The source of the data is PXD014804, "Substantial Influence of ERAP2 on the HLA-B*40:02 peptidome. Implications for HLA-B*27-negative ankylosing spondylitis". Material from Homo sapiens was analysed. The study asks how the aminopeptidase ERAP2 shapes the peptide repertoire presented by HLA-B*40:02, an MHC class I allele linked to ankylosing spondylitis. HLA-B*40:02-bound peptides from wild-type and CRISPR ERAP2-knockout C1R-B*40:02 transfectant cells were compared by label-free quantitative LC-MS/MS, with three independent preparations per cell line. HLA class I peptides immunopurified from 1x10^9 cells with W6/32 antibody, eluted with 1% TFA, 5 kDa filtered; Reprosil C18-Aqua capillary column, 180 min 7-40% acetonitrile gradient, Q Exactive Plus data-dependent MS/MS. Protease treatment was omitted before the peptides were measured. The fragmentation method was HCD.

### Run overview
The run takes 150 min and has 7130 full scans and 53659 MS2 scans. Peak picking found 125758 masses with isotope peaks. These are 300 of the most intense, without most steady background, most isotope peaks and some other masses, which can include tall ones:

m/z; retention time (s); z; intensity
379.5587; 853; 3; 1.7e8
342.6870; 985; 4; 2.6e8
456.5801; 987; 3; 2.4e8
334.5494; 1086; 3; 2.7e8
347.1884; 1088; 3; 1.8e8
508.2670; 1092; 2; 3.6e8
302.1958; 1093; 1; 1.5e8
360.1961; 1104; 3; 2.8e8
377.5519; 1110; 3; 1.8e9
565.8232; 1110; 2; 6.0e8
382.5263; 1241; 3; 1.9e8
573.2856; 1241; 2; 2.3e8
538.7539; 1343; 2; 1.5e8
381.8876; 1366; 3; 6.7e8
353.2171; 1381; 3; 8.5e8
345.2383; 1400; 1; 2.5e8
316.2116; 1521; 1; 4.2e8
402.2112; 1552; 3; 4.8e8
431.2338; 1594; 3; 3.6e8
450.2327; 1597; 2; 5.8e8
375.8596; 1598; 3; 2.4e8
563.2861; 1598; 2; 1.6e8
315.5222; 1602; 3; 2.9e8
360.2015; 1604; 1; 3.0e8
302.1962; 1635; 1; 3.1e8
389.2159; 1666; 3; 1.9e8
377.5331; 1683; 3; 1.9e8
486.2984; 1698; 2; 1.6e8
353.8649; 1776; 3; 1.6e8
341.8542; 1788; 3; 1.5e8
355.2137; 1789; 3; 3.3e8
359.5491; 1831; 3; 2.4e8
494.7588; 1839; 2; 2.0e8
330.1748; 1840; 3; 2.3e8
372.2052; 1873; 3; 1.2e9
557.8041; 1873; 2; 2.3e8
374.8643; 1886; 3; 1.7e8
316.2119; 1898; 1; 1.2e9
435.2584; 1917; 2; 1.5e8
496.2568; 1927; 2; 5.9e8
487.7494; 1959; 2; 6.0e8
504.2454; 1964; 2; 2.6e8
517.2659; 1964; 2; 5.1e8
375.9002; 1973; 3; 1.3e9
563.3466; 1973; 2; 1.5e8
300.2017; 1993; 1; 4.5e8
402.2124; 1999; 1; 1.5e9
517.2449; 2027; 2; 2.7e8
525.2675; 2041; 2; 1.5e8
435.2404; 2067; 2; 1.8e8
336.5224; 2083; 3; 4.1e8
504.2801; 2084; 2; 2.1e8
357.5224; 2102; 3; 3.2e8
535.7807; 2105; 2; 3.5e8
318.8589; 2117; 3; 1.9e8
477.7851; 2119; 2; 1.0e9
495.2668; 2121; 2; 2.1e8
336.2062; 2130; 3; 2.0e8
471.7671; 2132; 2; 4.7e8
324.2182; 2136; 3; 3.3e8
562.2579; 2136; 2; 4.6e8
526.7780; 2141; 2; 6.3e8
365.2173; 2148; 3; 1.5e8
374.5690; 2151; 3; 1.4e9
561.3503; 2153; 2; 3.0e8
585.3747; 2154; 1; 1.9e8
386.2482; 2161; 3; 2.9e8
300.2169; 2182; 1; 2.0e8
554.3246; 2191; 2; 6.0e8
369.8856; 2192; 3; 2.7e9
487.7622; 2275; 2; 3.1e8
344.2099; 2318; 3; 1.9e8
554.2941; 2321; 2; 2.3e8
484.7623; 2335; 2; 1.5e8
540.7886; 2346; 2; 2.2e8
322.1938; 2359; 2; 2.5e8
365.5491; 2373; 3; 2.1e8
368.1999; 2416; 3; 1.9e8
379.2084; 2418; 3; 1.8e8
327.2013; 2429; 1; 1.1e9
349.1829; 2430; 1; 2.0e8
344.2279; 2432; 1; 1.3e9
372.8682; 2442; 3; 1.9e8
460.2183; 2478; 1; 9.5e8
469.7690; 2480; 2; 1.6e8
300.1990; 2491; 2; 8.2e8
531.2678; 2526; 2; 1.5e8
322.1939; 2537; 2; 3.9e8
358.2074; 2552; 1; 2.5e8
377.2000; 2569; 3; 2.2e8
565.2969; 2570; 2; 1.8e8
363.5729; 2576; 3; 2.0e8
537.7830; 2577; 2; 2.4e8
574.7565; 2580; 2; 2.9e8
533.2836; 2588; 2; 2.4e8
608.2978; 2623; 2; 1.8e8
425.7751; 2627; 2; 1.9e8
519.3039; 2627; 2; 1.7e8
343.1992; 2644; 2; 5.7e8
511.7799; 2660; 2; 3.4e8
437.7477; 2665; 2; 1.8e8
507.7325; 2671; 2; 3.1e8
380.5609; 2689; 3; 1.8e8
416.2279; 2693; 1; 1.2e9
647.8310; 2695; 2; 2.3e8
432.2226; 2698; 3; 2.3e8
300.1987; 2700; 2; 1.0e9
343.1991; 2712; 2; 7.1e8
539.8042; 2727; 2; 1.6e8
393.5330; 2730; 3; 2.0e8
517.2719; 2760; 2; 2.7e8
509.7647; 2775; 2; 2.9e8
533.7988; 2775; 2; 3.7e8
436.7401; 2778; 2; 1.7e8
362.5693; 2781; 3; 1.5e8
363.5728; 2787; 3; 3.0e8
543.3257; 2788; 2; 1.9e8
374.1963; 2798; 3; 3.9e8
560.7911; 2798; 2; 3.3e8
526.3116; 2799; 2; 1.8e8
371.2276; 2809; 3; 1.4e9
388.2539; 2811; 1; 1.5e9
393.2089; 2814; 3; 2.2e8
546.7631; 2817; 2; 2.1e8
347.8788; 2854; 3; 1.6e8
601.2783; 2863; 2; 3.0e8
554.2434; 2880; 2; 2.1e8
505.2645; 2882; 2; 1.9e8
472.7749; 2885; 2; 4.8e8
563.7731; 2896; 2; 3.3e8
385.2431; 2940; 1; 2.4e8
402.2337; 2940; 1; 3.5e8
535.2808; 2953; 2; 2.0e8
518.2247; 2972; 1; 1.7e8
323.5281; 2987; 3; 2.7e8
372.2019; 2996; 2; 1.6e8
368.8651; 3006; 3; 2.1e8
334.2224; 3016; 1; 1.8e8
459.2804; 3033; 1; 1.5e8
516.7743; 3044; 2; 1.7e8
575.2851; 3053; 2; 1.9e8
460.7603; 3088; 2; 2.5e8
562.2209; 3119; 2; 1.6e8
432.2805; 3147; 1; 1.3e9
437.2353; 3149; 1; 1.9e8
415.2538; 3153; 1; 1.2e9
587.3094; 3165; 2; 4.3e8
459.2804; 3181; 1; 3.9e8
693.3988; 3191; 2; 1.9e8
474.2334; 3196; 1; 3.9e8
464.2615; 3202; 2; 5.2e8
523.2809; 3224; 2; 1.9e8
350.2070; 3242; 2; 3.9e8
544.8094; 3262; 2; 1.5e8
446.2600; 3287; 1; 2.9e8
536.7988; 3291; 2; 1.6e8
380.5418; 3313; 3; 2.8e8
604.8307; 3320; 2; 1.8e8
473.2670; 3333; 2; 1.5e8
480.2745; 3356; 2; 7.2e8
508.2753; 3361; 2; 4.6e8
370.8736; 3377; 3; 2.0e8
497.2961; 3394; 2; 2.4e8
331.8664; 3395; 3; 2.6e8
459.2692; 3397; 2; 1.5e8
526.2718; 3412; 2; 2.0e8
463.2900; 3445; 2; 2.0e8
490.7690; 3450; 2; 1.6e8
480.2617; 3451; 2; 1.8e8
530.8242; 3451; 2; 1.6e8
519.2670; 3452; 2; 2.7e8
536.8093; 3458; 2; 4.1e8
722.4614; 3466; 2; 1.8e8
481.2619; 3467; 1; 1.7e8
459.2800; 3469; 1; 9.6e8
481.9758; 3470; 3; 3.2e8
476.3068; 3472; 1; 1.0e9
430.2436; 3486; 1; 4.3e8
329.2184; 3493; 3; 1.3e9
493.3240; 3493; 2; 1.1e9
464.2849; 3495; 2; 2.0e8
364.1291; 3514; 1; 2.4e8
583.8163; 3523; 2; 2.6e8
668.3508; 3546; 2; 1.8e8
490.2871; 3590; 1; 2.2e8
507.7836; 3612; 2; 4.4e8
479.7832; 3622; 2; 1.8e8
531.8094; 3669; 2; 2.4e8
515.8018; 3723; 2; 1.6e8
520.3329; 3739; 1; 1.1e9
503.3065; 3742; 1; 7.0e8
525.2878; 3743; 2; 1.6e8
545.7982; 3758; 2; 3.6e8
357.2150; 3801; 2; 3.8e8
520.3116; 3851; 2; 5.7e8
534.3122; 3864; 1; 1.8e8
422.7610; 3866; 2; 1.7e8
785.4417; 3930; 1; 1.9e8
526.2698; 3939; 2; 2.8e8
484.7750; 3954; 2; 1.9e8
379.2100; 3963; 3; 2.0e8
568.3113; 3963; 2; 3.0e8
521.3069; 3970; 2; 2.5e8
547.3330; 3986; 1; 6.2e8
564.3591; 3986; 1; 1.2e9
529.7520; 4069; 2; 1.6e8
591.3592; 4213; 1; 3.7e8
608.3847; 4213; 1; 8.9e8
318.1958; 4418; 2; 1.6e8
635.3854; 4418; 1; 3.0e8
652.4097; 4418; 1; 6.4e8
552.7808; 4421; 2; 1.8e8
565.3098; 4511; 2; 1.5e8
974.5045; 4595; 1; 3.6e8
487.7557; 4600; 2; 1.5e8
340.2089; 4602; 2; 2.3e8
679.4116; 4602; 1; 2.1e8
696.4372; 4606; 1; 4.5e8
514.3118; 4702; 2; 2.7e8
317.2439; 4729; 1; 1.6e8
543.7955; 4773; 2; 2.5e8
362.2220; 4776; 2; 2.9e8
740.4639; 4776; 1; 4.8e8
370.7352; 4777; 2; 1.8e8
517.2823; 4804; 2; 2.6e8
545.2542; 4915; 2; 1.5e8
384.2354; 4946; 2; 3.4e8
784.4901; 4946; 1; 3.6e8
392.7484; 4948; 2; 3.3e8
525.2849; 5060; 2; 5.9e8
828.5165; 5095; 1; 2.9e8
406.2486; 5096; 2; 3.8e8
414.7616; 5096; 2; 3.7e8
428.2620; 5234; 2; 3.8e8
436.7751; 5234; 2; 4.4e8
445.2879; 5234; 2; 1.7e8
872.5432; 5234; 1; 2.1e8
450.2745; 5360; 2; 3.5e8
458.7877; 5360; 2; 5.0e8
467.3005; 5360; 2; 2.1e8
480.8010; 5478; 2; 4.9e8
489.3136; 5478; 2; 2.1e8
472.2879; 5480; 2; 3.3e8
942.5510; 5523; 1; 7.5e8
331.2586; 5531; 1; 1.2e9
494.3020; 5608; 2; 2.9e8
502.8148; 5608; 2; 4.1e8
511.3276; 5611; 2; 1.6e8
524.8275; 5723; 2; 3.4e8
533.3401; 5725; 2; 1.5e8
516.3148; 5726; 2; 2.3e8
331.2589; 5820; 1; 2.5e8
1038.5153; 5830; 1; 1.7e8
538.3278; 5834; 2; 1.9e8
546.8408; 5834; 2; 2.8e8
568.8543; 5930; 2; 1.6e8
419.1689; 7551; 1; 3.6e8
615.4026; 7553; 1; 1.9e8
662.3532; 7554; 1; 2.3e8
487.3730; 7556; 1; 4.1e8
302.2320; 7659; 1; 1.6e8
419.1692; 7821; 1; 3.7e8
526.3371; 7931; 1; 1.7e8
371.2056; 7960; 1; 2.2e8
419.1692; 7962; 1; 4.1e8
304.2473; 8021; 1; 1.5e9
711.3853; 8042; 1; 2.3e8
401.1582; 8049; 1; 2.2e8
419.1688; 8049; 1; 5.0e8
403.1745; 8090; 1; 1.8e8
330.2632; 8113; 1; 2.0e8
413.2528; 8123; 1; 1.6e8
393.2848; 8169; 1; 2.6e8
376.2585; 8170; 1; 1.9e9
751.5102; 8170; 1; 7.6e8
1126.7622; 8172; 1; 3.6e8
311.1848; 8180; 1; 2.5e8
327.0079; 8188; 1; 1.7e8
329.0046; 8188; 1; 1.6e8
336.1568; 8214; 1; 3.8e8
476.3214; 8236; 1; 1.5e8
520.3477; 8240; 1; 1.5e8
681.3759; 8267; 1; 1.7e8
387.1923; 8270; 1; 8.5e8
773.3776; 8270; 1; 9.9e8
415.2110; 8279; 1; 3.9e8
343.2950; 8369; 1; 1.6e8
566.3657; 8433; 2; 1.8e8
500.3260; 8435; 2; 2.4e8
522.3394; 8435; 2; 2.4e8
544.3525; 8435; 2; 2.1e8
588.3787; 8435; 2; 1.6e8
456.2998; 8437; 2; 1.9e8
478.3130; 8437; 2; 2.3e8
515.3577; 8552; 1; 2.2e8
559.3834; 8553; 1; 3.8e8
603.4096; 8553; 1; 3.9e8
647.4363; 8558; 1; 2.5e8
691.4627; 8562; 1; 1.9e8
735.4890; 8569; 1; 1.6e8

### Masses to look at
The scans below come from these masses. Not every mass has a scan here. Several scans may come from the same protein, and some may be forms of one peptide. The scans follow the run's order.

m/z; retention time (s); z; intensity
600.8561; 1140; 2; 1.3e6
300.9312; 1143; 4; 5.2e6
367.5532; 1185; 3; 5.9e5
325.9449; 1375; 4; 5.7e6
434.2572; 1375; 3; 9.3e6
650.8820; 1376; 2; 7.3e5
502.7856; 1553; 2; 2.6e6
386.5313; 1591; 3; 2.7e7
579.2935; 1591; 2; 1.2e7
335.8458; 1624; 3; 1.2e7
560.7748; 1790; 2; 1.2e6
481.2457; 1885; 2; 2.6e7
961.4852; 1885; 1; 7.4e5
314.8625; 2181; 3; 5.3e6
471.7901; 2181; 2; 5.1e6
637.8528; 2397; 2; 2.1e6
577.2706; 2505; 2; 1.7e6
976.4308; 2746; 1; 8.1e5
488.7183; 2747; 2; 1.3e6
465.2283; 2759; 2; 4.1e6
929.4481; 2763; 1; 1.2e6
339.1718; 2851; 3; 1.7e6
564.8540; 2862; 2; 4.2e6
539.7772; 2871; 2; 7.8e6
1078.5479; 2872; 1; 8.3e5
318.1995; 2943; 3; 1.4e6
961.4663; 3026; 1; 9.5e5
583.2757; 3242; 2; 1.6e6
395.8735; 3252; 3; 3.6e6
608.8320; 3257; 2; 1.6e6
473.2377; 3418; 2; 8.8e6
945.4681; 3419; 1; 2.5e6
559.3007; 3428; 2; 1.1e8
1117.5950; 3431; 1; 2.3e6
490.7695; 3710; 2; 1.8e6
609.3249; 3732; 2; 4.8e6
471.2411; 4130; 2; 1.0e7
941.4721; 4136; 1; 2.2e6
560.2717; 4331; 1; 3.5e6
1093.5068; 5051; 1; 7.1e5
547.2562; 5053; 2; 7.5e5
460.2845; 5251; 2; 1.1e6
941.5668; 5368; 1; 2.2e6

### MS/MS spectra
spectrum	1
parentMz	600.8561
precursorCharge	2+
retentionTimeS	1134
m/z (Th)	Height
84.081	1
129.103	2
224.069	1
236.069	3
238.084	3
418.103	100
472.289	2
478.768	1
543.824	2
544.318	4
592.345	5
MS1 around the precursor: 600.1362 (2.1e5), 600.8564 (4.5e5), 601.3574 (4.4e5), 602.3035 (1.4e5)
Candidates, best first:
* KEREKERIL: 90%
Protein: Eukaryotic translation initiation factor 3 subunit A (EIF3A, Q14152)
Peak labels:
592.345: prec-17(2+)
472.289: y7(2+)
84.081: Imm-K-17
478.768: b7(2+)

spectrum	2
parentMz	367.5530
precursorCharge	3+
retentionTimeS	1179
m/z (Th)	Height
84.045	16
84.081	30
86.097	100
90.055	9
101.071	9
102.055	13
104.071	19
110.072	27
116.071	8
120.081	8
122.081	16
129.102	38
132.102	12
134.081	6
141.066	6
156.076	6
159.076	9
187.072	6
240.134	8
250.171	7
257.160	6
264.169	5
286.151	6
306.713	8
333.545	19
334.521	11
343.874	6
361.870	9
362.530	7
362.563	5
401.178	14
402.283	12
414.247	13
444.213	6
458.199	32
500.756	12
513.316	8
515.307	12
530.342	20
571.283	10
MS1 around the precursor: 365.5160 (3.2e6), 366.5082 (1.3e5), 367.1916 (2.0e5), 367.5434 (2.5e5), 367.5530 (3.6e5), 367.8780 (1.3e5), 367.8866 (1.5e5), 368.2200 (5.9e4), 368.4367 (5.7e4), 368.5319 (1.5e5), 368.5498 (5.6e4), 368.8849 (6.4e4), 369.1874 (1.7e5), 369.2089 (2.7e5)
Candidates, best first:
* REKLLQKDA: 99%
Protein: Polymerase delta-interacting protein 3 (POLDIP3, Q9BY77)
Peak labels:
86.097: Imm-L/I
84.081: Imm-K-17
84.045: Imm-E-18
414.247: b3
102.055: Imm-E
101.071: Imm-Q
361.870: prec-17(3+)
90.055: y1
444.213: y4-17
286.151: b2
187.072: y2-18
264.169: b4(2+)
Likely also present: REDGIQKRV (3+, m/z 367.54): b3 401.178, y3 402.283, b4 458.199, y4 530.342, b5 571.283

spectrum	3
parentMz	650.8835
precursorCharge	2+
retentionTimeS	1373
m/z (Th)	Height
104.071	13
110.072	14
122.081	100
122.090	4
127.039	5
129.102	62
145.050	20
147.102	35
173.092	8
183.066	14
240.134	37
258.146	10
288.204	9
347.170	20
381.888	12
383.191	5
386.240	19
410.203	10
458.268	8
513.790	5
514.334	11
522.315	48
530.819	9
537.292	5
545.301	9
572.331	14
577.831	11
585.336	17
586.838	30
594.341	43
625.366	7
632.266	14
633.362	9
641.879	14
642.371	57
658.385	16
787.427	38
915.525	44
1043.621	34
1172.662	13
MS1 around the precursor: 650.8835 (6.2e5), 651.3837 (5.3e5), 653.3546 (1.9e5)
Candidates, best first:
* KEKKELQERL: 99%
Protein: Eukaryotic translation initiation factor 3 subunit A (EIF3A, Q14152)
Peak labels:
642.371: prec-17(2+)
522.315: y8(2+)
915.525: y7
787.427: y6
240.134: b2-18
1043.621: y8
586.838: y9(2+)
386.240: b3
585.336: b9(2+)
658.385: y5
641.879: prec-18(2+)
1172.662: y9
514.334: b4
577.831: y9-18(2+)
258.146: b2
545.301: y4
288.204: y2
458.268: y7(2+)
625.366: b5-18

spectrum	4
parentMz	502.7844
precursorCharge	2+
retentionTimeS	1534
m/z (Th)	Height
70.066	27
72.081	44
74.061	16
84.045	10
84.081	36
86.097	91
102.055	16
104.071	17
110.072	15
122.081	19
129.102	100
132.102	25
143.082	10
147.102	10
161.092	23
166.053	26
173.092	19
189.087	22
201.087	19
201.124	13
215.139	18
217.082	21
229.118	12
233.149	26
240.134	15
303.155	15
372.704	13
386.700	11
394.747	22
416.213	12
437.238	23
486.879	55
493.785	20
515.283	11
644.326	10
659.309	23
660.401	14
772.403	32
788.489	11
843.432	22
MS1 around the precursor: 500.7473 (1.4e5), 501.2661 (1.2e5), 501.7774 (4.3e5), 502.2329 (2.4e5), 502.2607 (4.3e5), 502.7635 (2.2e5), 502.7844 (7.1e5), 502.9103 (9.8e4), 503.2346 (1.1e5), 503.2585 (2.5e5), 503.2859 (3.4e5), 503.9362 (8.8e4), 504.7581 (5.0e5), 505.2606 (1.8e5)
Candidates, best first:
* SEKAVEKTL: 99%
Protein: Transport and Golgi organization protein 1 homolog (MIA3, Q5JRA6)
Peak labels:
86.097: Imm-L/I
72.081: Imm-V
84.081: Imm-K-17
233.149: y2
132.102: y1
437.238: b8(2+)
189.087: a2
394.747: y7(2+)
217.082: b2
493.785: prec-18(2+)
215.139: y2-18
102.055: Imm-E
74.061: Imm-T
416.213: b4
788.489: y7
515.283: b5
84.045: Imm-E-18
644.326: b6

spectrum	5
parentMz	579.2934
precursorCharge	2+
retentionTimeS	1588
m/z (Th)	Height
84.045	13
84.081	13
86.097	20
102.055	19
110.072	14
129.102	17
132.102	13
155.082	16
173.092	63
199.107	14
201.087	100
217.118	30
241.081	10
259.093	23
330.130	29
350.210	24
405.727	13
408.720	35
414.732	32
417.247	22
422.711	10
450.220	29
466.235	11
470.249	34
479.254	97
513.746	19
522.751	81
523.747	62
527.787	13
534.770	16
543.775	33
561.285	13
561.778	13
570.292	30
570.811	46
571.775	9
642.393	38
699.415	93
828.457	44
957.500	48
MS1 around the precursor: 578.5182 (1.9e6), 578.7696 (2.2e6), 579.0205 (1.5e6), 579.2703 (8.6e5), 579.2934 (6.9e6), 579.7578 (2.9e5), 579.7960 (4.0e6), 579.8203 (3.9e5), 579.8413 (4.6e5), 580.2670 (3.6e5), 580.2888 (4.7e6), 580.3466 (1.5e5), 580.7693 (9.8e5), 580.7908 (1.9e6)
Candidates, best first:
* AEEEGPKREL: 99%
Protein: Ribosome quality control complex subunit TCF25 (TCF25, Q9BQ70)
Peak labels:
201.087: b2
479.254: y8(2+)
699.415: y6
173.092: a2
957.500: y8
828.457: y7
642.393: y5
470.249: y8-18(2+)
543.775: y9(2+)
414.732: y7(2+)
570.292: prec-18(2+)
330.130: b3
350.210: y6(2+)
259.093: int(EE)
417.247: y3
86.097: Imm-L/I
513.746: b9(2+)
102.055: Imm-E
534.770: y9-18(2+)
155.082: int(GP)
84.045: Imm-E-18
84.081: Imm-K-17
405.727: y7-18(2+)
132.102: y1
241.081: int(EE-18)

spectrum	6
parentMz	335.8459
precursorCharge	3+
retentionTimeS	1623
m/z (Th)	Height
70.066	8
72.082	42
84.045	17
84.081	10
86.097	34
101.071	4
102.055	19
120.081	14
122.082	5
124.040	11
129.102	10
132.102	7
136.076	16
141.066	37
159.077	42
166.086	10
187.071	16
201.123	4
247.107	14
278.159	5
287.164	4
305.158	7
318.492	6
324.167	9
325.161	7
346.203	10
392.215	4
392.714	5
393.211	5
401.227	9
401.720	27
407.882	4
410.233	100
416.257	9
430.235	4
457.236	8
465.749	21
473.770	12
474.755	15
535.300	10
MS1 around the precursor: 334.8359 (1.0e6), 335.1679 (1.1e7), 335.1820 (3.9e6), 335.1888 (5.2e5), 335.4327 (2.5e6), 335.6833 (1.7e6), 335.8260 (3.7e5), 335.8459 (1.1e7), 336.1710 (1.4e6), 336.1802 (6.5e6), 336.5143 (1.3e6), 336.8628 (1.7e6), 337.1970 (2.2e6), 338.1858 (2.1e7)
Candidates, best first:
* GEQRGGRVF: 99%
Protein: Integrin alpha-L (ITGAL, P20701)
Peak labels:
410.233: y7(2+)
159.077: a2
72.082: Imm-V
401.720: y7-17(2+)
465.749: y8-18(2+)
102.055: Imm-E
84.045: Imm-E-18
187.071: b2
474.755: y8(2+)
120.081: Imm-F
166.086: y1
535.300: y5
346.203: y6(2+)
101.071: Imm-Q

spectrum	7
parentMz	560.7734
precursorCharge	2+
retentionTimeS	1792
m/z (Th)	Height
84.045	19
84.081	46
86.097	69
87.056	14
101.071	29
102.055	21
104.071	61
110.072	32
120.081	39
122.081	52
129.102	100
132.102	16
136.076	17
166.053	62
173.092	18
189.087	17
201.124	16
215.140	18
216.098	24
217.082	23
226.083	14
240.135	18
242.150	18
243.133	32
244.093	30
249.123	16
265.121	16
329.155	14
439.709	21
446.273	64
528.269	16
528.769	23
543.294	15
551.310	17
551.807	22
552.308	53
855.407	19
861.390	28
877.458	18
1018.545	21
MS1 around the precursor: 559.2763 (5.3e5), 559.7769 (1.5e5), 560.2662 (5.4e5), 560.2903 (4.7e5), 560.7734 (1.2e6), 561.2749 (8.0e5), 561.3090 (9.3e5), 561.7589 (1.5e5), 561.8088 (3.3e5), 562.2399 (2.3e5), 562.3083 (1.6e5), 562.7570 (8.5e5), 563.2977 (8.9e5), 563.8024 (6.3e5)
Candidates, best first:
* NEVRQSM(+15.99)QL: 90%
Protein: Conserved oligomeric Golgi complex subunit 8 (COG8, Q96MW5)
Peak labels:
86.097: Imm-L/I
243.133: y2-17
244.093: b2
101.071: Imm-Q
861.390: b7
216.098: a2
102.055: Imm-E
84.045: Imm-E-18
242.150: y2-18
877.458: y7
132.102: y1
87.056: a1
226.083: b2-18

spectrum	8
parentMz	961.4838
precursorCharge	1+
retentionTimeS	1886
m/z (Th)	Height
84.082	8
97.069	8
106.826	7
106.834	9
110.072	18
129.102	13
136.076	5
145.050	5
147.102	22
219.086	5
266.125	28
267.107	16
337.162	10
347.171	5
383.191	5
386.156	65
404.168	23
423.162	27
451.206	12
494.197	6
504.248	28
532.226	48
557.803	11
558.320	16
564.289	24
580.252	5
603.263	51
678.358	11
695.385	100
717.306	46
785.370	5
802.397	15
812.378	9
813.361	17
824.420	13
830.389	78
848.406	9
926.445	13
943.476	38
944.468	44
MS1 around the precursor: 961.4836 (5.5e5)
Candidates, best first:
* HEHQANLL: 99%
Protein: Splicing factor, proline- and glutamine-rich (SFPQ, P23246)
Peak labels:
695.385: y6
830.389: b7
603.263: b5
532.226: b4
717.306: b6
943.476: prec-18
266.125: int(HQ)
404.168: b3
110.072: Imm-H
813.361: b7-17
267.107: b2
558.320: y5
802.397: a7
824.420: y7
451.206: int(HQAN)
678.358: y6-17
337.162: int(HQA)
812.378: b7-18

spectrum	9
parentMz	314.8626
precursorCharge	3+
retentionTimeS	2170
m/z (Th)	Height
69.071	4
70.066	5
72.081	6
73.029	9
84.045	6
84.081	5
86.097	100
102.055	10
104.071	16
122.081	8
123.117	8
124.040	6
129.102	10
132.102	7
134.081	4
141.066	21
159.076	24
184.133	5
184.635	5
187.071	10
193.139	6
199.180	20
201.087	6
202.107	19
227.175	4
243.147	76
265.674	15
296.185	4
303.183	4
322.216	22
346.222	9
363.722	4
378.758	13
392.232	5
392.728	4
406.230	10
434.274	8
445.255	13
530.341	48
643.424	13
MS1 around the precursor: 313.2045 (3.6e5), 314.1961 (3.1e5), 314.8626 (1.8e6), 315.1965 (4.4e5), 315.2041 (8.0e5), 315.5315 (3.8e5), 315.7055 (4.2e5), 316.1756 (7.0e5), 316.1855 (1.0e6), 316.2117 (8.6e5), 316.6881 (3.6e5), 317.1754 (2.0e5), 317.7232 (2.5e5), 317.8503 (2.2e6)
Candidates, best first:
* GEIIGKRGI: 99%
Protein: ATP synthase F(0) complex subunit g, mitochondrial (ATP5MG, O75964)
Peak labels:
86.097: Imm-L/I
530.341: y5
159.076: a2
322.216: y6(2+)
199.180: int(II-28)
265.674: y5(2+)
643.424: y6
378.758: y7(2+)
102.055: Imm-E
187.071: b2
434.274: y8-18(2+)
132.102: y1
84.045: Imm-E-18
84.081: Imm-K-17
227.175: int(II)

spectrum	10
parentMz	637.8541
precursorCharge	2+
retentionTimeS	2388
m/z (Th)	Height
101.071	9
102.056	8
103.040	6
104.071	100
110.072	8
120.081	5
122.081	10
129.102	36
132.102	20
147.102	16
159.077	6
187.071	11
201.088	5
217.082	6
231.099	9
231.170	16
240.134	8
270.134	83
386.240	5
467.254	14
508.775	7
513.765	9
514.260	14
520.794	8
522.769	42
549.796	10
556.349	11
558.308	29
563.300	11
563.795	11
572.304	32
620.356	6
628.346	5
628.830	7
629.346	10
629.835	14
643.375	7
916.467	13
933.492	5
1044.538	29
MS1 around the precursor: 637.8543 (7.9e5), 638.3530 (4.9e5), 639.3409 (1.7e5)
Candidates, best first:
* KEKGLSSGEQVL: 99%
Protein: Mannosyl-oligosaccharide glucosidase (MOGS, Q13724)
Peak labels:
522.769: b10(2+)
572.304: b11(2+)
1044.538: b10
132.102: y1
231.170: y2
514.260: b10-17(2+)
916.467: b9
556.349: b5
563.300: b11-18(2+)
563.795: b11-17(2+)
629.346: prec-17(2+)
101.071: Imm-Q
513.765: b10-18(2+)
102.056: Imm-E
240.134: b2-18
643.375: b6
386.240: b3

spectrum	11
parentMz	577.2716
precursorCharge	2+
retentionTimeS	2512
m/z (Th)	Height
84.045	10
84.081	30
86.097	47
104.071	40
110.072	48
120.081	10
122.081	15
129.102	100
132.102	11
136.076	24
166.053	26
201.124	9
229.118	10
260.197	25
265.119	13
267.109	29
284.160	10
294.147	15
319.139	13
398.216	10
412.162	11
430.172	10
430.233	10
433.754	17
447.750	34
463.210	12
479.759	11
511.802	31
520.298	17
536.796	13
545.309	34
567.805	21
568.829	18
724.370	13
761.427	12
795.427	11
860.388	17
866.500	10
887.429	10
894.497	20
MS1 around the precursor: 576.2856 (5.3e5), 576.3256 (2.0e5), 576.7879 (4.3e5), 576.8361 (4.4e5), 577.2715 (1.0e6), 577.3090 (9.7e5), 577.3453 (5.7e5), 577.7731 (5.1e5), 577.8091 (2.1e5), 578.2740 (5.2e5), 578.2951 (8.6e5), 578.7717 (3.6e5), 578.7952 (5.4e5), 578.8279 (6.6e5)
Candidates, best first:
* HEYPYGIKM(+15.99): 99%
Protein: Rho GTPase-activating protein 20 (ARHGAP20, Q9P2F6)
Peak labels:
110.072: Imm-H
86.097: Imm-L/I
84.081: Imm-K-17
267.109: b2
166.053: y1
136.076: Imm-Y
860.388: b7
294.147: y2
724.370: y6
412.162: b3-18
887.429: y7
84.045: Imm-E-18
430.172: b3

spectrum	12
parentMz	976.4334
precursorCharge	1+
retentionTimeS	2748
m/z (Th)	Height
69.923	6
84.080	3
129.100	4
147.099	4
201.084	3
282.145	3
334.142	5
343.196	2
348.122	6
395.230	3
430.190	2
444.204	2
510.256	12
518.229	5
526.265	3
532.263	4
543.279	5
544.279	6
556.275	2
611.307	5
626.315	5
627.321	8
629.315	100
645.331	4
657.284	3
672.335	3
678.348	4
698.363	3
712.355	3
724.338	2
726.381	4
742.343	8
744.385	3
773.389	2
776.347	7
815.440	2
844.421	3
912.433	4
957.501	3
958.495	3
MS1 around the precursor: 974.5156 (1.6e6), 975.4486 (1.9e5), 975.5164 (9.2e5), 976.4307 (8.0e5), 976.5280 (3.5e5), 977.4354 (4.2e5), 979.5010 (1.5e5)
Candidates, best first:
* AEM(+15.99)PPSLDT: 99%
Protein: Phosphoinositide 3-kinase regulatory subunit 6 (PIK3R6, Q5UE93)
Peak labels:
629.315: y6
510.256: int(PPSLD)
742.343: b7
776.347: y7
348.122: b3
611.307: y6-18
912.433: prec-64
678.348: b7-64
532.263: y5
282.145: int(PPS)
712.355: y7-64
201.084: b2
395.230: int(PPSL)
724.338: b7-18

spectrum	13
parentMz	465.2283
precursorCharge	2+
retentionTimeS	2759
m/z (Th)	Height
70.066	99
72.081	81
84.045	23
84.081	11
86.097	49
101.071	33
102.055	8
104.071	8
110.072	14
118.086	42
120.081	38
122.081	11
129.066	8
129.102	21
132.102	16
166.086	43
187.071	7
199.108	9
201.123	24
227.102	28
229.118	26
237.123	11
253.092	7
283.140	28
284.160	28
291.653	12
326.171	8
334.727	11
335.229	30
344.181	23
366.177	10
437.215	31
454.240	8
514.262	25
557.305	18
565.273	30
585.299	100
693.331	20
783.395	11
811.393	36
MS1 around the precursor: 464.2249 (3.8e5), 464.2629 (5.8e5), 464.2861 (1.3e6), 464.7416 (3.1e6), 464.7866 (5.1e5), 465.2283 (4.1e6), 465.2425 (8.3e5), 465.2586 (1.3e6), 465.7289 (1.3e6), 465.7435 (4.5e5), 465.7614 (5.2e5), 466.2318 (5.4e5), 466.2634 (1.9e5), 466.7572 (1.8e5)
Candidates, best first:
* HDIAQQAF: 99%
Protein: Eukaryotic translation initiation factor 3 subunit A (EIF3A, Q14152)
Peak labels:
86.097: Imm-L/I
166.086: y1
120.081: Imm-F
101.071: Imm-Q
437.215: b4
565.273: b5
283.140: b5(2+)
84.045: Imm-Q-17
693.331: b6
110.072: Imm-H
237.123: y2
366.177: b3
253.092: b2

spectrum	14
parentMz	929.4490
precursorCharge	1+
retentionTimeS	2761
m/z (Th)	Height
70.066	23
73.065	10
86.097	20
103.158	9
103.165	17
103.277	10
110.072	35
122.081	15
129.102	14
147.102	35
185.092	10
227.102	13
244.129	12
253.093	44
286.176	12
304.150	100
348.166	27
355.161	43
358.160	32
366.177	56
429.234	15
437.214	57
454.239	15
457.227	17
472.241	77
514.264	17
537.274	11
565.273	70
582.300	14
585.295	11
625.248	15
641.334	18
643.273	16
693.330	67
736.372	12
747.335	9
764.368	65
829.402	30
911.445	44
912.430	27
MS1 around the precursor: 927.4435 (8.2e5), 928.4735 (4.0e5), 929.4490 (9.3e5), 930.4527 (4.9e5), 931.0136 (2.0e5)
The same neutral mass as scan 13, at another charge and at about the same time. Shared peaks include that scan's b2, b3, b4, b5 and b6.
Candidates, best first:
* HDIAQQAF: 99%
Protein: Eukaryotic translation initiation factor 3 subunit A (EIF3A, Q14152)
Peak labels:
565.273: b5
693.330: b6
764.368: b7
437.214: b4
366.177: b3
253.093: b2
911.445: prec-18
110.072: Imm-H
86.097: Imm-L/I
736.372: a7
537.274: a5
747.335: b7-17
Likely also present: IEDVPAPST (1+, m/z 928.46): y3 304.150, b3 358.160, b4 457.227, y5 472.241

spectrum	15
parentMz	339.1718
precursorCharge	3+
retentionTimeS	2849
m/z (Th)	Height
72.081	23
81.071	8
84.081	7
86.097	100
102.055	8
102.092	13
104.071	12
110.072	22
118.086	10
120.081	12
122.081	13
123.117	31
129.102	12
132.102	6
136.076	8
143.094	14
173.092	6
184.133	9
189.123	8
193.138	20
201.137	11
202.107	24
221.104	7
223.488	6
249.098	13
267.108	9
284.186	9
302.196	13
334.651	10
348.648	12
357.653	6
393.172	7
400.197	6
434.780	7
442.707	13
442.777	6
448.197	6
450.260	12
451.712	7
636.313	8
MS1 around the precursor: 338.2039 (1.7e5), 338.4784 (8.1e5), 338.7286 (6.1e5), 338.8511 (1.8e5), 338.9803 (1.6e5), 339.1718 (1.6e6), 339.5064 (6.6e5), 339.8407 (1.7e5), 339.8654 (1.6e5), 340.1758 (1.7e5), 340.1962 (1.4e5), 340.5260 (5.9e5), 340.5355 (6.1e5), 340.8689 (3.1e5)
Candidates, best first:
* LEHYFHAV: 99%
Protein: Phosphoinositide 3-kinase regulatory subunit 6 (PIK3R6, Q5UE93)
Peak labels:
86.097: Imm-L/I
72.081: Imm-V
110.072: Imm-H
442.707: y7-18(2+)
120.081: Imm-F
118.086: y1
136.076: Imm-Y
636.313: y5
189.123: y2
102.055: Imm-E
451.712: y7(2+)
448.197: int(HYF)

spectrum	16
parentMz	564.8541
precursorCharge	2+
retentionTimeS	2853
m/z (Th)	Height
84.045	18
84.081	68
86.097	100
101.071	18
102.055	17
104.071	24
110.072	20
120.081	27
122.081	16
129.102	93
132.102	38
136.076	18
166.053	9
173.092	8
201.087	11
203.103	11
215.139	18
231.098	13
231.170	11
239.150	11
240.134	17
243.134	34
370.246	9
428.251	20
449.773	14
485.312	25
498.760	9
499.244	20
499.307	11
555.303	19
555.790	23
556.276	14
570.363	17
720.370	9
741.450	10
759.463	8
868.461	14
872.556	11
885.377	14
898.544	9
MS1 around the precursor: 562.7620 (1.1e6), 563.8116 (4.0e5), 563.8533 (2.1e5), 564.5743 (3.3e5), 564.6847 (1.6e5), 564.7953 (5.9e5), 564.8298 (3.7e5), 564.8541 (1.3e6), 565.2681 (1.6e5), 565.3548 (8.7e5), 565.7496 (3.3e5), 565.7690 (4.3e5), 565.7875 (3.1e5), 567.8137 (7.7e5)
Candidates, best first:
* KQLTVKEAVL: 99%
Protein: ATP synthase F(0) complex subunit g, mitochondrial (ATP5MG, O75964)
Peak labels:
86.097: Imm-L/I
84.081: Imm-K-17
132.102: y1
428.251: int(VKEA)
101.071: Imm-Q
84.045: Imm-E-18
102.055: Imm-E
240.134: b2-17
570.363: b5
449.773: b8(2+)
231.170: y2
239.150: b2-18
872.556: y8
499.307: b9(2+)
741.450: y7-18
898.544: b8
370.246: b3
759.463: y7

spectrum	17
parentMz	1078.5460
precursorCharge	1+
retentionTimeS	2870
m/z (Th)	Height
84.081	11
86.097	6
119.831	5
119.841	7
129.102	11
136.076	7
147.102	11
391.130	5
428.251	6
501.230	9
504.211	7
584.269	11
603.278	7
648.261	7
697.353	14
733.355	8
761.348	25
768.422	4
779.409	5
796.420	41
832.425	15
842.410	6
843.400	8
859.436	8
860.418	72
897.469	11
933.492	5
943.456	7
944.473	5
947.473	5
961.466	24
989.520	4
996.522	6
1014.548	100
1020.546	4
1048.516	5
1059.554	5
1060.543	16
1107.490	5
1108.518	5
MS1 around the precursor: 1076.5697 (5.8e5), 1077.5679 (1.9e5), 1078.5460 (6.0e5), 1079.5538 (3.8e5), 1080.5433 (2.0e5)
Candidates, best first:
* KENEM(+15.99)LVTV: 99%
Protein: Ubiquitin carboxyl-terminal hydrolase 7 (USP7, Q93009)
Peak labels:
1014.548: prec-64
860.418: b7
796.420: b7-64
761.348: b6
961.466: b8
1060.543: prec-18
832.425: a7
697.353: b6-64
897.469: b8-64
84.081: Imm-K-17
584.269: b5-64
501.230: b4
733.355: a6
504.211: int(NEM(+15.99)L)
943.456: b8-18
648.261: b5
86.097: Imm-L/I
842.410: b7-18
391.130: int(NEM(+15.99))

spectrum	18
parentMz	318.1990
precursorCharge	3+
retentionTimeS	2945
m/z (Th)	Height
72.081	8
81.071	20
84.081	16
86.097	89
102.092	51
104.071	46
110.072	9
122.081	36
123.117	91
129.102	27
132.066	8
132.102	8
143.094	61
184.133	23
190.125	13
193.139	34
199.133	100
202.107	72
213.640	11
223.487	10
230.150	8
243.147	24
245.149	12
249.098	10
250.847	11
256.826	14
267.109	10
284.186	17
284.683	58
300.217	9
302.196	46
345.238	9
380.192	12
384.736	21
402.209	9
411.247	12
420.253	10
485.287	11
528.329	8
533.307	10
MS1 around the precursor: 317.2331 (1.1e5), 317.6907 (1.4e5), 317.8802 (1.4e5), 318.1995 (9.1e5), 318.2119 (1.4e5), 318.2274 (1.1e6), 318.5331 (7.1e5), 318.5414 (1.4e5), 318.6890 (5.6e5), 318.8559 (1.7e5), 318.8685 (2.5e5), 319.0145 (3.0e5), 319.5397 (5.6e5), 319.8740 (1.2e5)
Candidates, best first:
* IEHLKSLL: 55%
* IEHSLLKL: 5%
* anything else: 40%
Peak labels, assuming the first:
86.097: Imm-L/I
84.081: Imm-K-17
411.247: b7(2+)
380.192: b3
420.253: y7(2+)
110.072: Imm-H
132.102: y1

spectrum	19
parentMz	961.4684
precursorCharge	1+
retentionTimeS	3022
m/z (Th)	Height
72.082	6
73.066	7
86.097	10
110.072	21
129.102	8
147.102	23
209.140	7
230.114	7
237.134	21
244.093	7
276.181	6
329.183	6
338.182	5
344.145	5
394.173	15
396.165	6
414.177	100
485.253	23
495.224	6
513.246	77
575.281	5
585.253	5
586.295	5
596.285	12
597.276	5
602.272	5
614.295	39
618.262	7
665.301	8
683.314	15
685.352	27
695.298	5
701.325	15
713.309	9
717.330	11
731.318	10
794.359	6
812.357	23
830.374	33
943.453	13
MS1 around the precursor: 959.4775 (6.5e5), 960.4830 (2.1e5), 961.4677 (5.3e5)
Candidates, best first:
* FEHVTSEI: 90%
Protein: 26S proteasome non-ATPase regulatory subunit 7 (PSMD7, P51665)
Peak labels:
414.177: b3
513.246: b4
614.295: b5
830.374: b7
685.352: y6
485.253: a4
812.357: b7-18
110.072: Imm-H
237.134: int(HV)
683.314: b6-18
701.325: b6
943.453: prec-18
596.285: b5-18
86.097: Imm-L/I
209.140: int(HV-28)
72.082: Imm-V
586.295: a5
338.182: int(HVT)

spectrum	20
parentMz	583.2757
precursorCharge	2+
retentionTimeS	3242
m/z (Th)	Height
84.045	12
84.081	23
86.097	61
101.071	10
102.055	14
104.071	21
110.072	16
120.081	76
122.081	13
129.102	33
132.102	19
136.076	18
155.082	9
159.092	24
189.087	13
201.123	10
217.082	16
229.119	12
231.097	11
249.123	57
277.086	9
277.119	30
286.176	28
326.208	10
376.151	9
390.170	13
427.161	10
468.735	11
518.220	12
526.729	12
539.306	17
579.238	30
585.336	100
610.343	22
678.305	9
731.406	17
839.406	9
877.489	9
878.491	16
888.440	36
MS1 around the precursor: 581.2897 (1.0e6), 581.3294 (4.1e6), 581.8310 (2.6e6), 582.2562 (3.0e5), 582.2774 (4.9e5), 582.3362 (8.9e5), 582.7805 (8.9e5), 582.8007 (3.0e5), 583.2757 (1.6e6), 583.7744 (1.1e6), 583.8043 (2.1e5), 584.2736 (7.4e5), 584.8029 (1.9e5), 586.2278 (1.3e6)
Candidates, best first:
* (-17.03)-QEWEAHRNL: 98%
Protein: Ribosome quality control complex subunit TCF25 (TCF25, Q9BQ70)
Peak labels:
86.097: Imm-L/I
159.092: Imm-W
610.343: y5
132.102: y1
539.306: y4
110.072: Imm-H
102.055: Imm-E
84.045: a1
229.119: y2-17
101.071: Imm-Q
427.161: b3

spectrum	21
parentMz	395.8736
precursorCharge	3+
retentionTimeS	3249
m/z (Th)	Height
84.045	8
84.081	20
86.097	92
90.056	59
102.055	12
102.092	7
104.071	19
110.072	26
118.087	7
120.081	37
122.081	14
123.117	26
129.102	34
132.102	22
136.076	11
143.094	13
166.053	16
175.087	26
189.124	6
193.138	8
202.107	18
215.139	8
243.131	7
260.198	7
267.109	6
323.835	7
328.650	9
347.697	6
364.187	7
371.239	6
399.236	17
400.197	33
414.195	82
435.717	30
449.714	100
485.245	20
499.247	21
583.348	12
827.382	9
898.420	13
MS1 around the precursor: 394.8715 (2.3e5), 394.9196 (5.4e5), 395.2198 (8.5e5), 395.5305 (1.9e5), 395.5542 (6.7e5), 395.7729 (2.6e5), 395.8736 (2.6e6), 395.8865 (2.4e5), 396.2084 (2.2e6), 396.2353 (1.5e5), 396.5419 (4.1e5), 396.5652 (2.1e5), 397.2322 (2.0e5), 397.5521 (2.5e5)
Candidates, best first:
* LEHYFHAVVA: 99%
Protein: Phosphoinositide 3-kinase regulatory subunit 6 (PIK3R6, Q5UE93)
Peak labels:
449.714: b7(2+)
86.097: Imm-L/I
414.195: b6(2+)
90.056: y1
120.081: Imm-F
110.072: Imm-H
499.247: b8(2+)
898.420: b7
102.055: Imm-E
136.076: Imm-Y
827.382: b6
84.045: Imm-E-18
215.139: a2
243.131: b2
189.124: y2
267.109: int(EH)

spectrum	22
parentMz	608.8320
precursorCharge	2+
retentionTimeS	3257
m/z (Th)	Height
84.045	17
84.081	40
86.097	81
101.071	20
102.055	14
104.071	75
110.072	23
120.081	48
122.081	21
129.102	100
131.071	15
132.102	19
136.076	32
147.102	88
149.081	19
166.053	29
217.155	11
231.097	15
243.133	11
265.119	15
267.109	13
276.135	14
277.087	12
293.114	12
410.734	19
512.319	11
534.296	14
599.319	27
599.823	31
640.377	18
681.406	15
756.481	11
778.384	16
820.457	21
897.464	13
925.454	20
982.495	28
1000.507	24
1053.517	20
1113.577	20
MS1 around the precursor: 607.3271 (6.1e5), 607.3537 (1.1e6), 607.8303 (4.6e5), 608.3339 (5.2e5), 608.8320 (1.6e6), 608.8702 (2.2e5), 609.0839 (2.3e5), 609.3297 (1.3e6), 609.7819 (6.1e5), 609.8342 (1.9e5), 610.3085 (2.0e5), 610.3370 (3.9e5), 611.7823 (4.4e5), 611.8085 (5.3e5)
Candidates, best first:
* REILQSDGTVV: 90%
Protein: Nuclear factor of activated T-cells 5 (NFAT5, O94916)
Peak labels:
86.097: Imm-L/I
599.823: prec-18(2+)
982.495: b9-18
1000.507: b9
101.071: Imm-Q
640.377: b5
84.045: Imm-E-18
102.055: Imm-E
217.155: y2
512.319: b4

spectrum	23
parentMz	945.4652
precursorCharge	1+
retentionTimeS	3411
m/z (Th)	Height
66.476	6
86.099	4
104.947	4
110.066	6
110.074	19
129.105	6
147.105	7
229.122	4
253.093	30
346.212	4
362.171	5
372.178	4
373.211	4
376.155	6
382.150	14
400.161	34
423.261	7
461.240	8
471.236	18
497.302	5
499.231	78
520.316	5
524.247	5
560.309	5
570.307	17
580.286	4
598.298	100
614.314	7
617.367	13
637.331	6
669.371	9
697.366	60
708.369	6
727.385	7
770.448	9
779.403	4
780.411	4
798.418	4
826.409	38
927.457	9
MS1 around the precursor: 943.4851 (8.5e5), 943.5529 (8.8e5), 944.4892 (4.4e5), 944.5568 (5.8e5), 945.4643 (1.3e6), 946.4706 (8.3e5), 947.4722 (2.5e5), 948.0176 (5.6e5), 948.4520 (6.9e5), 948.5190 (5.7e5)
Candidates, best first:
* HDFVVVET: 99%
Protein: Splicing factor 3A subunit 1 (SF3A1, Q15459)
Peak labels:
598.298: b5
499.231: b4
697.366: b6
826.409: b7
400.161: b3
253.093: b2
471.236: a4
570.307: a5
669.371: a6
927.457: prec-18
461.240: int(DFVV)
362.171: int(DFV)
346.212: int(FVV)
580.286: b5-18
798.418: a7
Likely also present: VETGHLAAF (1+, m/z 944.49): b5 524.247, b6 637.331, b7 708.369, b8 779.403

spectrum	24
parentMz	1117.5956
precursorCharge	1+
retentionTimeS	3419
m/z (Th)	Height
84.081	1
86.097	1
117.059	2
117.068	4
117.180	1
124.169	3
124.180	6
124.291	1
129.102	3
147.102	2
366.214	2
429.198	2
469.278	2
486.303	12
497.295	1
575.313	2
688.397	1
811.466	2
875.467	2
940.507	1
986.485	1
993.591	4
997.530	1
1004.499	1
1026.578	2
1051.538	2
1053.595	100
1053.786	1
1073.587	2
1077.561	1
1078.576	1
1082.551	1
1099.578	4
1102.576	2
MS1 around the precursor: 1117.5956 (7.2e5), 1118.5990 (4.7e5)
Candidates, best first:
* LEM(+15.99)IEPRTL: 90%
Protein: Small ribosomal subunit protein uS9 (RPS16, P62249)
Peak labels:
1053.595: prec-64
486.303: y4
1099.578: prec-18
811.466: y7-64
469.278: y4-17
875.467: y7
86.097: Imm-L/I
1004.499: y8
986.485: b8
940.507: y8-64

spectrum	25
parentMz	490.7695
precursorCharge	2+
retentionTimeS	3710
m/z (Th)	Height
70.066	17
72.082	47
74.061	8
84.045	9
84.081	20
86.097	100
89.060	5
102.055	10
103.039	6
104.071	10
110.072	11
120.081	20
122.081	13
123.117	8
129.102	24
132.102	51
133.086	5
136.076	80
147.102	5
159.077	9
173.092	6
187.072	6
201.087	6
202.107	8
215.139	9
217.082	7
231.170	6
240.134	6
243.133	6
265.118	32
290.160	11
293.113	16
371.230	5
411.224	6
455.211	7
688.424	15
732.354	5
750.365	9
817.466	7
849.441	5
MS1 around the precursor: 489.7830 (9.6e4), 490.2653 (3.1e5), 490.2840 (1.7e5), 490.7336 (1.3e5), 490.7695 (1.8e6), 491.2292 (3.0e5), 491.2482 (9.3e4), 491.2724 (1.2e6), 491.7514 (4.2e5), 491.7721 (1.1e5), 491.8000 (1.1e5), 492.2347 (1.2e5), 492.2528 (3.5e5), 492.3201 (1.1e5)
Candidates, best first:
* YEKTVEVL: 55%
* YEEKISVL: 10%
* anything else: 35%
Peak labels, assuming the first:
86.097: Imm-L/I
136.076: Imm-Y
132.102: y1
72.082: Imm-V
265.118: a2
84.081: Imm-K-17
293.113: b2
688.424: y6
102.055: Imm-E
84.045: Imm-E-18
750.365: b6
74.061: Imm-T
817.466: y7
231.170: y2
849.441: b7
732.354: b6-18

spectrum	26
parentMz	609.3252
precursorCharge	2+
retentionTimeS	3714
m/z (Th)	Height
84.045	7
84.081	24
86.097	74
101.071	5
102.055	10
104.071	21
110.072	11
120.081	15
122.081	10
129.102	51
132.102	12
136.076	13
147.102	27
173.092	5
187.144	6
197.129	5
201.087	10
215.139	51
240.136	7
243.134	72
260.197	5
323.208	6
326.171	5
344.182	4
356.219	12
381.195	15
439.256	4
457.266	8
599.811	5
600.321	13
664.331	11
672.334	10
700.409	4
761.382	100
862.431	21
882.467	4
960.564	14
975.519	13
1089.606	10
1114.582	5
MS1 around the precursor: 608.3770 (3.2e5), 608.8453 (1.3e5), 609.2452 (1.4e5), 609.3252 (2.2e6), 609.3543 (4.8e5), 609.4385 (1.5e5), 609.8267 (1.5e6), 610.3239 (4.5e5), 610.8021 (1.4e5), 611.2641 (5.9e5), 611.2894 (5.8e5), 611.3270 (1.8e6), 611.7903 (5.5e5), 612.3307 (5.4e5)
Candidates, best first:
* IELTPPKGYEA: 90%
Protein: Lethal(3)malignant brain tumor-like protein 2 (L3MBTL2, Q969R5)
Peak labels:
761.382: y7
86.097: Imm-L/I
243.134: b2
215.139: a2
84.081: Imm-K-17
862.431: y8
381.195: y7(2+)
600.321: prec-18(2+)
136.076: Imm-Y
975.519: y9
356.219: b3
664.331: y6
672.334: int(PPKGYE)
201.087: y2-18
102.055: Imm-E
457.266: b4
84.045: Imm-E-18
323.208: int(PPK)
326.171: int(ELT-18)
344.182: int(ELT)
439.256: b4-18

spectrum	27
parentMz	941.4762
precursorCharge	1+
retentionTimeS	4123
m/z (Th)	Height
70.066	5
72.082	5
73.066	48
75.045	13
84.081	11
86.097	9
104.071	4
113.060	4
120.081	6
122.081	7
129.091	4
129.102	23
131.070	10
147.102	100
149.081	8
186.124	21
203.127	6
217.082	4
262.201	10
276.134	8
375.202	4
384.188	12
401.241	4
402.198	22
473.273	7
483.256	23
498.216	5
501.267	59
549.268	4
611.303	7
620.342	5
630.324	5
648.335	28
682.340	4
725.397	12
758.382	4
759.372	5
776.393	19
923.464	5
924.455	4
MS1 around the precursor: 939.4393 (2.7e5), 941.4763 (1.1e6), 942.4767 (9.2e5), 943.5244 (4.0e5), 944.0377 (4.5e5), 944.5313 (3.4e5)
Candidates, best first:
* TDGKVFQF: 99%
Protein: Large ribosomal subunit protein eL24 (RPL24, P83731)
Peak labels:
501.267: b5
648.335: b6
483.256: b5-18
402.198: b4
776.393: b7
725.397: y6
384.188: b4-18
84.081: Imm-K-17
276.134: y2-18
473.273: a5
120.081: Imm-F
620.342: a6
759.372: b7-17
72.082: Imm-V
630.324: b6-18
923.464: prec-18
758.382: b7-18
217.082: b2
375.202: int(VFQ)
924.455: prec-17

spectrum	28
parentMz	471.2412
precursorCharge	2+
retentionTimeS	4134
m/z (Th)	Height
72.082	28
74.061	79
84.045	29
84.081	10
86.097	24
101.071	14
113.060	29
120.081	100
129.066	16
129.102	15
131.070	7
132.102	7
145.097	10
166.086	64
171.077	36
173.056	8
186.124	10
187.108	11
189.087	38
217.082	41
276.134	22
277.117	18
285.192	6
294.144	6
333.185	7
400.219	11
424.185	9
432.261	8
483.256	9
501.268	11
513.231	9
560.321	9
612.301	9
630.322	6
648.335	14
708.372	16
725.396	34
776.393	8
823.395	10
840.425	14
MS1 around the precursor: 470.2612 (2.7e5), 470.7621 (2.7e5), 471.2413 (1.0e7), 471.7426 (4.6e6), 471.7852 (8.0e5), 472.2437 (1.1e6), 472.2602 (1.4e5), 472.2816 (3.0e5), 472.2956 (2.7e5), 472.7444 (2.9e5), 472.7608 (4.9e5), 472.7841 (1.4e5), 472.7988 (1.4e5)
Same neutral mass as scan 27, at another charge and at about the same time. Shared peaks include that scan's b2, b5, b6, b7 and y6.
Candidates, best first:
* TDGKVFQF: 99%
Protein: Large ribosomal subunit protein eL24 (RPL24, P83731)
Peak labels:
120.081: Imm-F
74.061: a1
166.086: y1
217.082: b2
189.087: a2
725.396: y6
84.045: Imm-Q-17
72.082: Imm-V
276.134: y2-18
277.117: y2-17
708.372: y6-17
101.071: Imm-Q
840.425: y7
648.335: b6
400.219: int(DGKV)
501.268: b5
186.124: int(GK)
84.081: Imm-K-17
823.395: y7-17
424.185: y3-17
483.256: b5-18
776.393: b7
432.261: int(GKVF)
173.056: int(DG)
294.144: y2
630.322: b6-18
285.192: int(GKV)

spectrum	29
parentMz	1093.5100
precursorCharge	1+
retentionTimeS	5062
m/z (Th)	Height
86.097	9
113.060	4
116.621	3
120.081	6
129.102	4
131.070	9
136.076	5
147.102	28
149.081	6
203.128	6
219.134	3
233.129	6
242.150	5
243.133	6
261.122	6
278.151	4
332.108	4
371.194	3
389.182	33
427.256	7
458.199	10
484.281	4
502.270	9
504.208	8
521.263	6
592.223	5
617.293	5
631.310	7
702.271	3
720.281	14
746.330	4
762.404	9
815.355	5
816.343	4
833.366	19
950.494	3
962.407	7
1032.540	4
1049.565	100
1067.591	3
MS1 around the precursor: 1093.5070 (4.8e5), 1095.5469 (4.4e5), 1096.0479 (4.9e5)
Candidates, best first:
* SEDPYQLEL: 99%
Protein: Cyclic AMP-responsive element-binding protein 3 (CREB3, O43889)
Peak labels:
389.182: int(PYQ)
833.366: b7
720.281: b6
762.404: y6
86.097: Imm-L/I
504.208: int(DPYQ)
962.407: b8
631.310: int(PYQLE)
243.133: y2-18
592.223: b5
136.076: Imm-Y
815.355: b7-18
816.343: b7-17
332.108: b3
371.194: int(QLE)
702.271: b6-18

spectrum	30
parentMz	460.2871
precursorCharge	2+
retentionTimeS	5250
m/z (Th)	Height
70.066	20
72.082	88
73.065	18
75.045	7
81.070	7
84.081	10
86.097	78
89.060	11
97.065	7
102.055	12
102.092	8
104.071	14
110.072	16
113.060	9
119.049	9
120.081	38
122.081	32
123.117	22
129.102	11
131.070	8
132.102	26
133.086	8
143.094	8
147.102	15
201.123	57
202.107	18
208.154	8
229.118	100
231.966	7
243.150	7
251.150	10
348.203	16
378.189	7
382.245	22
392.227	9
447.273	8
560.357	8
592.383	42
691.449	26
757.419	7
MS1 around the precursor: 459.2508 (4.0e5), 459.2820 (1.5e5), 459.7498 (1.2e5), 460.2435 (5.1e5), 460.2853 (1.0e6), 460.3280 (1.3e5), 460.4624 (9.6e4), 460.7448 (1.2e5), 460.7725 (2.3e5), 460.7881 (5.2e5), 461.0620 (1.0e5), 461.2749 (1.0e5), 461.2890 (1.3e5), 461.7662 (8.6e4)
Candidates, best first:
* VEVPLHLL: 90%
Protein: Ubiquitin carboxyl-terminal hydrolase 34 (USP34, Q70CQ2)
Peak labels:
229.118: b2
72.082: Imm-V
86.097: Imm-L/I
201.123: a2
592.383: y5
132.102: y1
691.449: y6
382.245: y3
70.066: Imm-P
110.072: Imm-H
348.203: int(PLH)
102.055: Imm-E
251.150: int(LH)
447.273: int(VPLH)

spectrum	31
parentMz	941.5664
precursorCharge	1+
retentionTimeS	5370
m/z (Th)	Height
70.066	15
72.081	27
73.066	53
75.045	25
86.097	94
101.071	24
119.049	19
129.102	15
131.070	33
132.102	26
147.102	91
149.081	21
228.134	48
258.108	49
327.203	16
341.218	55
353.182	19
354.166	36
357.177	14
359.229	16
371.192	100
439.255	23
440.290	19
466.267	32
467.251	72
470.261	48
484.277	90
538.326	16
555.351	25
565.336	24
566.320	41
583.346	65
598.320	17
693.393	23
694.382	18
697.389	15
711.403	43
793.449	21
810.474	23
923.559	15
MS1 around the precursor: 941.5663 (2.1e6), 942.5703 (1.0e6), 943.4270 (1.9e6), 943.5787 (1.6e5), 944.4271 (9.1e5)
Candidates, best first:
* QEILVQVI: 99%
Protein: Integrin alpha-L (ITGAL, P20701)
Peak labels:
371.192: b3
86.097: Imm-L/I
484.277: b4
467.251: b4-17
583.346: b5
341.218: y3-18
258.108: b2
228.134: int(VQ)
711.403: b6
566.320: b5-17
466.267: b4-18
72.081: Imm-V
132.102: y1
555.351: a5
101.071: a1
565.336: b5-18
810.474: b7
693.393: b6-18
793.449: b7-17
440.290: y4-18
694.382: b6-17
327.203: int(VQV)
359.229: y3
923.559: prec-18

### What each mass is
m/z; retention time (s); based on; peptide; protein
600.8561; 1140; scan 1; KEREKERIL; EIF3A
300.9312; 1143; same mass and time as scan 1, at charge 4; KEREKERIL; EIF3A
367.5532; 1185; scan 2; REKLLQKDA; POLDIP3
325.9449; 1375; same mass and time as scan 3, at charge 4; KEKKELQERL; EIF3A
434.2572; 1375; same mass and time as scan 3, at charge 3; KEKKELQERL; EIF3A
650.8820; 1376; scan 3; KEKKELQERL; EIF3A
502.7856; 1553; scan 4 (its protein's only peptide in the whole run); SEKAVEKTL; MIA3 (rests on one peptide)
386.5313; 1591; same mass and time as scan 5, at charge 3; AEEEGPKREL; TCF25
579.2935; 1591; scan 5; AEEEGPKREL; TCF25
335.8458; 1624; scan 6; GEQRGGRVF; ITGAL
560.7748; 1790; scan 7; NEVRQSM(+15.99)QL; COG8
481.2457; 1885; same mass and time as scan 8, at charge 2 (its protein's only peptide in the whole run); HEHQANLL; SFPQ (rests on one peptide)
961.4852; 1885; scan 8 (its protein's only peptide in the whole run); HEHQANLL; SFPQ (rests on one peptide)
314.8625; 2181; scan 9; GEIIGKRGI; ATP5MG
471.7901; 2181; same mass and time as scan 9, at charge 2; GEIIGKRGI; ATP5MG
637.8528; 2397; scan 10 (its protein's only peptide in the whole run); KEKGLSSGEQVL; MOGS (rests on one peptide)
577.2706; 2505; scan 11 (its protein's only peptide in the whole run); HEYPYGIKM(+15.99); ARHGAP20 (rests on one peptide)
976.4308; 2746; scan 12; AEM(+15.99)PPSLDT; PIK3R6
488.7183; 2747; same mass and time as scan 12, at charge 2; AEM(+15.99)PPSLDT; PIK3R6
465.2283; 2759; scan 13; HDIAQQAF; EIF3A
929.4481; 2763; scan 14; HDIAQQAF; EIF3A
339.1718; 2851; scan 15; LEHYFHAV; PIK3R6
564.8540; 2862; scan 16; KQLTVKEAVL; ATP5MG
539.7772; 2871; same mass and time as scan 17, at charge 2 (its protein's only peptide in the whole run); KENEM(+15.99)LVTV; USP7 (rests on one peptide)
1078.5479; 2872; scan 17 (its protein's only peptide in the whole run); KENEM(+15.99)LVTV; USP7 (rests on one peptide)
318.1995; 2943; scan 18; IEHLKSLL (uncertain); -
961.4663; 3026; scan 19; FEHVTSEI; PSMD7
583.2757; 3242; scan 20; (-17.03)-QEWEAHRNL; TCF25
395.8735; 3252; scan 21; LEHYFHAVVA; PIK3R6
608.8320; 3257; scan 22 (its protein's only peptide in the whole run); REILQSDGTVV; NFAT5 (rests on one peptide)
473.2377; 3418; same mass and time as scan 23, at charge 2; HDFVVVET; SF3A1
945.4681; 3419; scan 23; HDFVVVET; SF3A1
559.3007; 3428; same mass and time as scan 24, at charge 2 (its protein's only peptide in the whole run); LEM(+15.99)IEPRTL; RPS16 (rests on one peptide)
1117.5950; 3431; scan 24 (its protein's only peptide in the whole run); LEM(+15.99)IEPRTL; RPS16 (rests on one peptide)
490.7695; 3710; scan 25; YEKTVEVL (uncertain); -
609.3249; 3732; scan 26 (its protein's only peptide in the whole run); IELTPPKGYEA; L3MBTL2 (rests on one peptide)
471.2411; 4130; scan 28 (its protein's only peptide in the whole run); TDGKVFQF; RPL24 (rests on one peptide)
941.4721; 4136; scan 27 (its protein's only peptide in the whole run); TDGKVFQF; RPL24 (rests on one peptide)
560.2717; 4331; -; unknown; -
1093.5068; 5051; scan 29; SEDPYQLEL; CREB3
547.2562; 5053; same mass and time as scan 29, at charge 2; SEDPYQLEL; CREB3
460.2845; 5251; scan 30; VEVPLHLL; USP34
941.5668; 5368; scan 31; QEILVQVI; ITGAL

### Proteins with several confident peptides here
- Scans 1, 3, 13 and 14: 3 peptides of Eukaryotic translation initiation factor 3 subunit A (EIF3A, Q14152). These scans cover residues 175-182, 617-625 and 679-688 of its 1382 residues.
- Scans 5 and 20: 2 peptides of Ribosome quality control complex subunit TCF25 (TCF25, Q9BQ70). These scans cover residues 34-43 and 404-412 of its 676 residues.
- Scans 6 and 31: 2 peptides of Integrin alpha-L (ITGAL, P20701). These scans cover residues 487-495 and 1027-1034 of its 1170 residues.
- Scans 9 and 16: 2 peptides of ATP synthase F(0) complex subunit g, mitochondrial (ATP5MG, O75964). These scans cover residues 66-75 and 90-98 of its 103 residues.
- Scans 12, 15 and 21: 3 peptides of Phosphoinositide 3-kinase regulatory subunit 6 (PIK3R6, Q5UE93). These scans cover residues 222-231 and 503-511 of its 754 residues.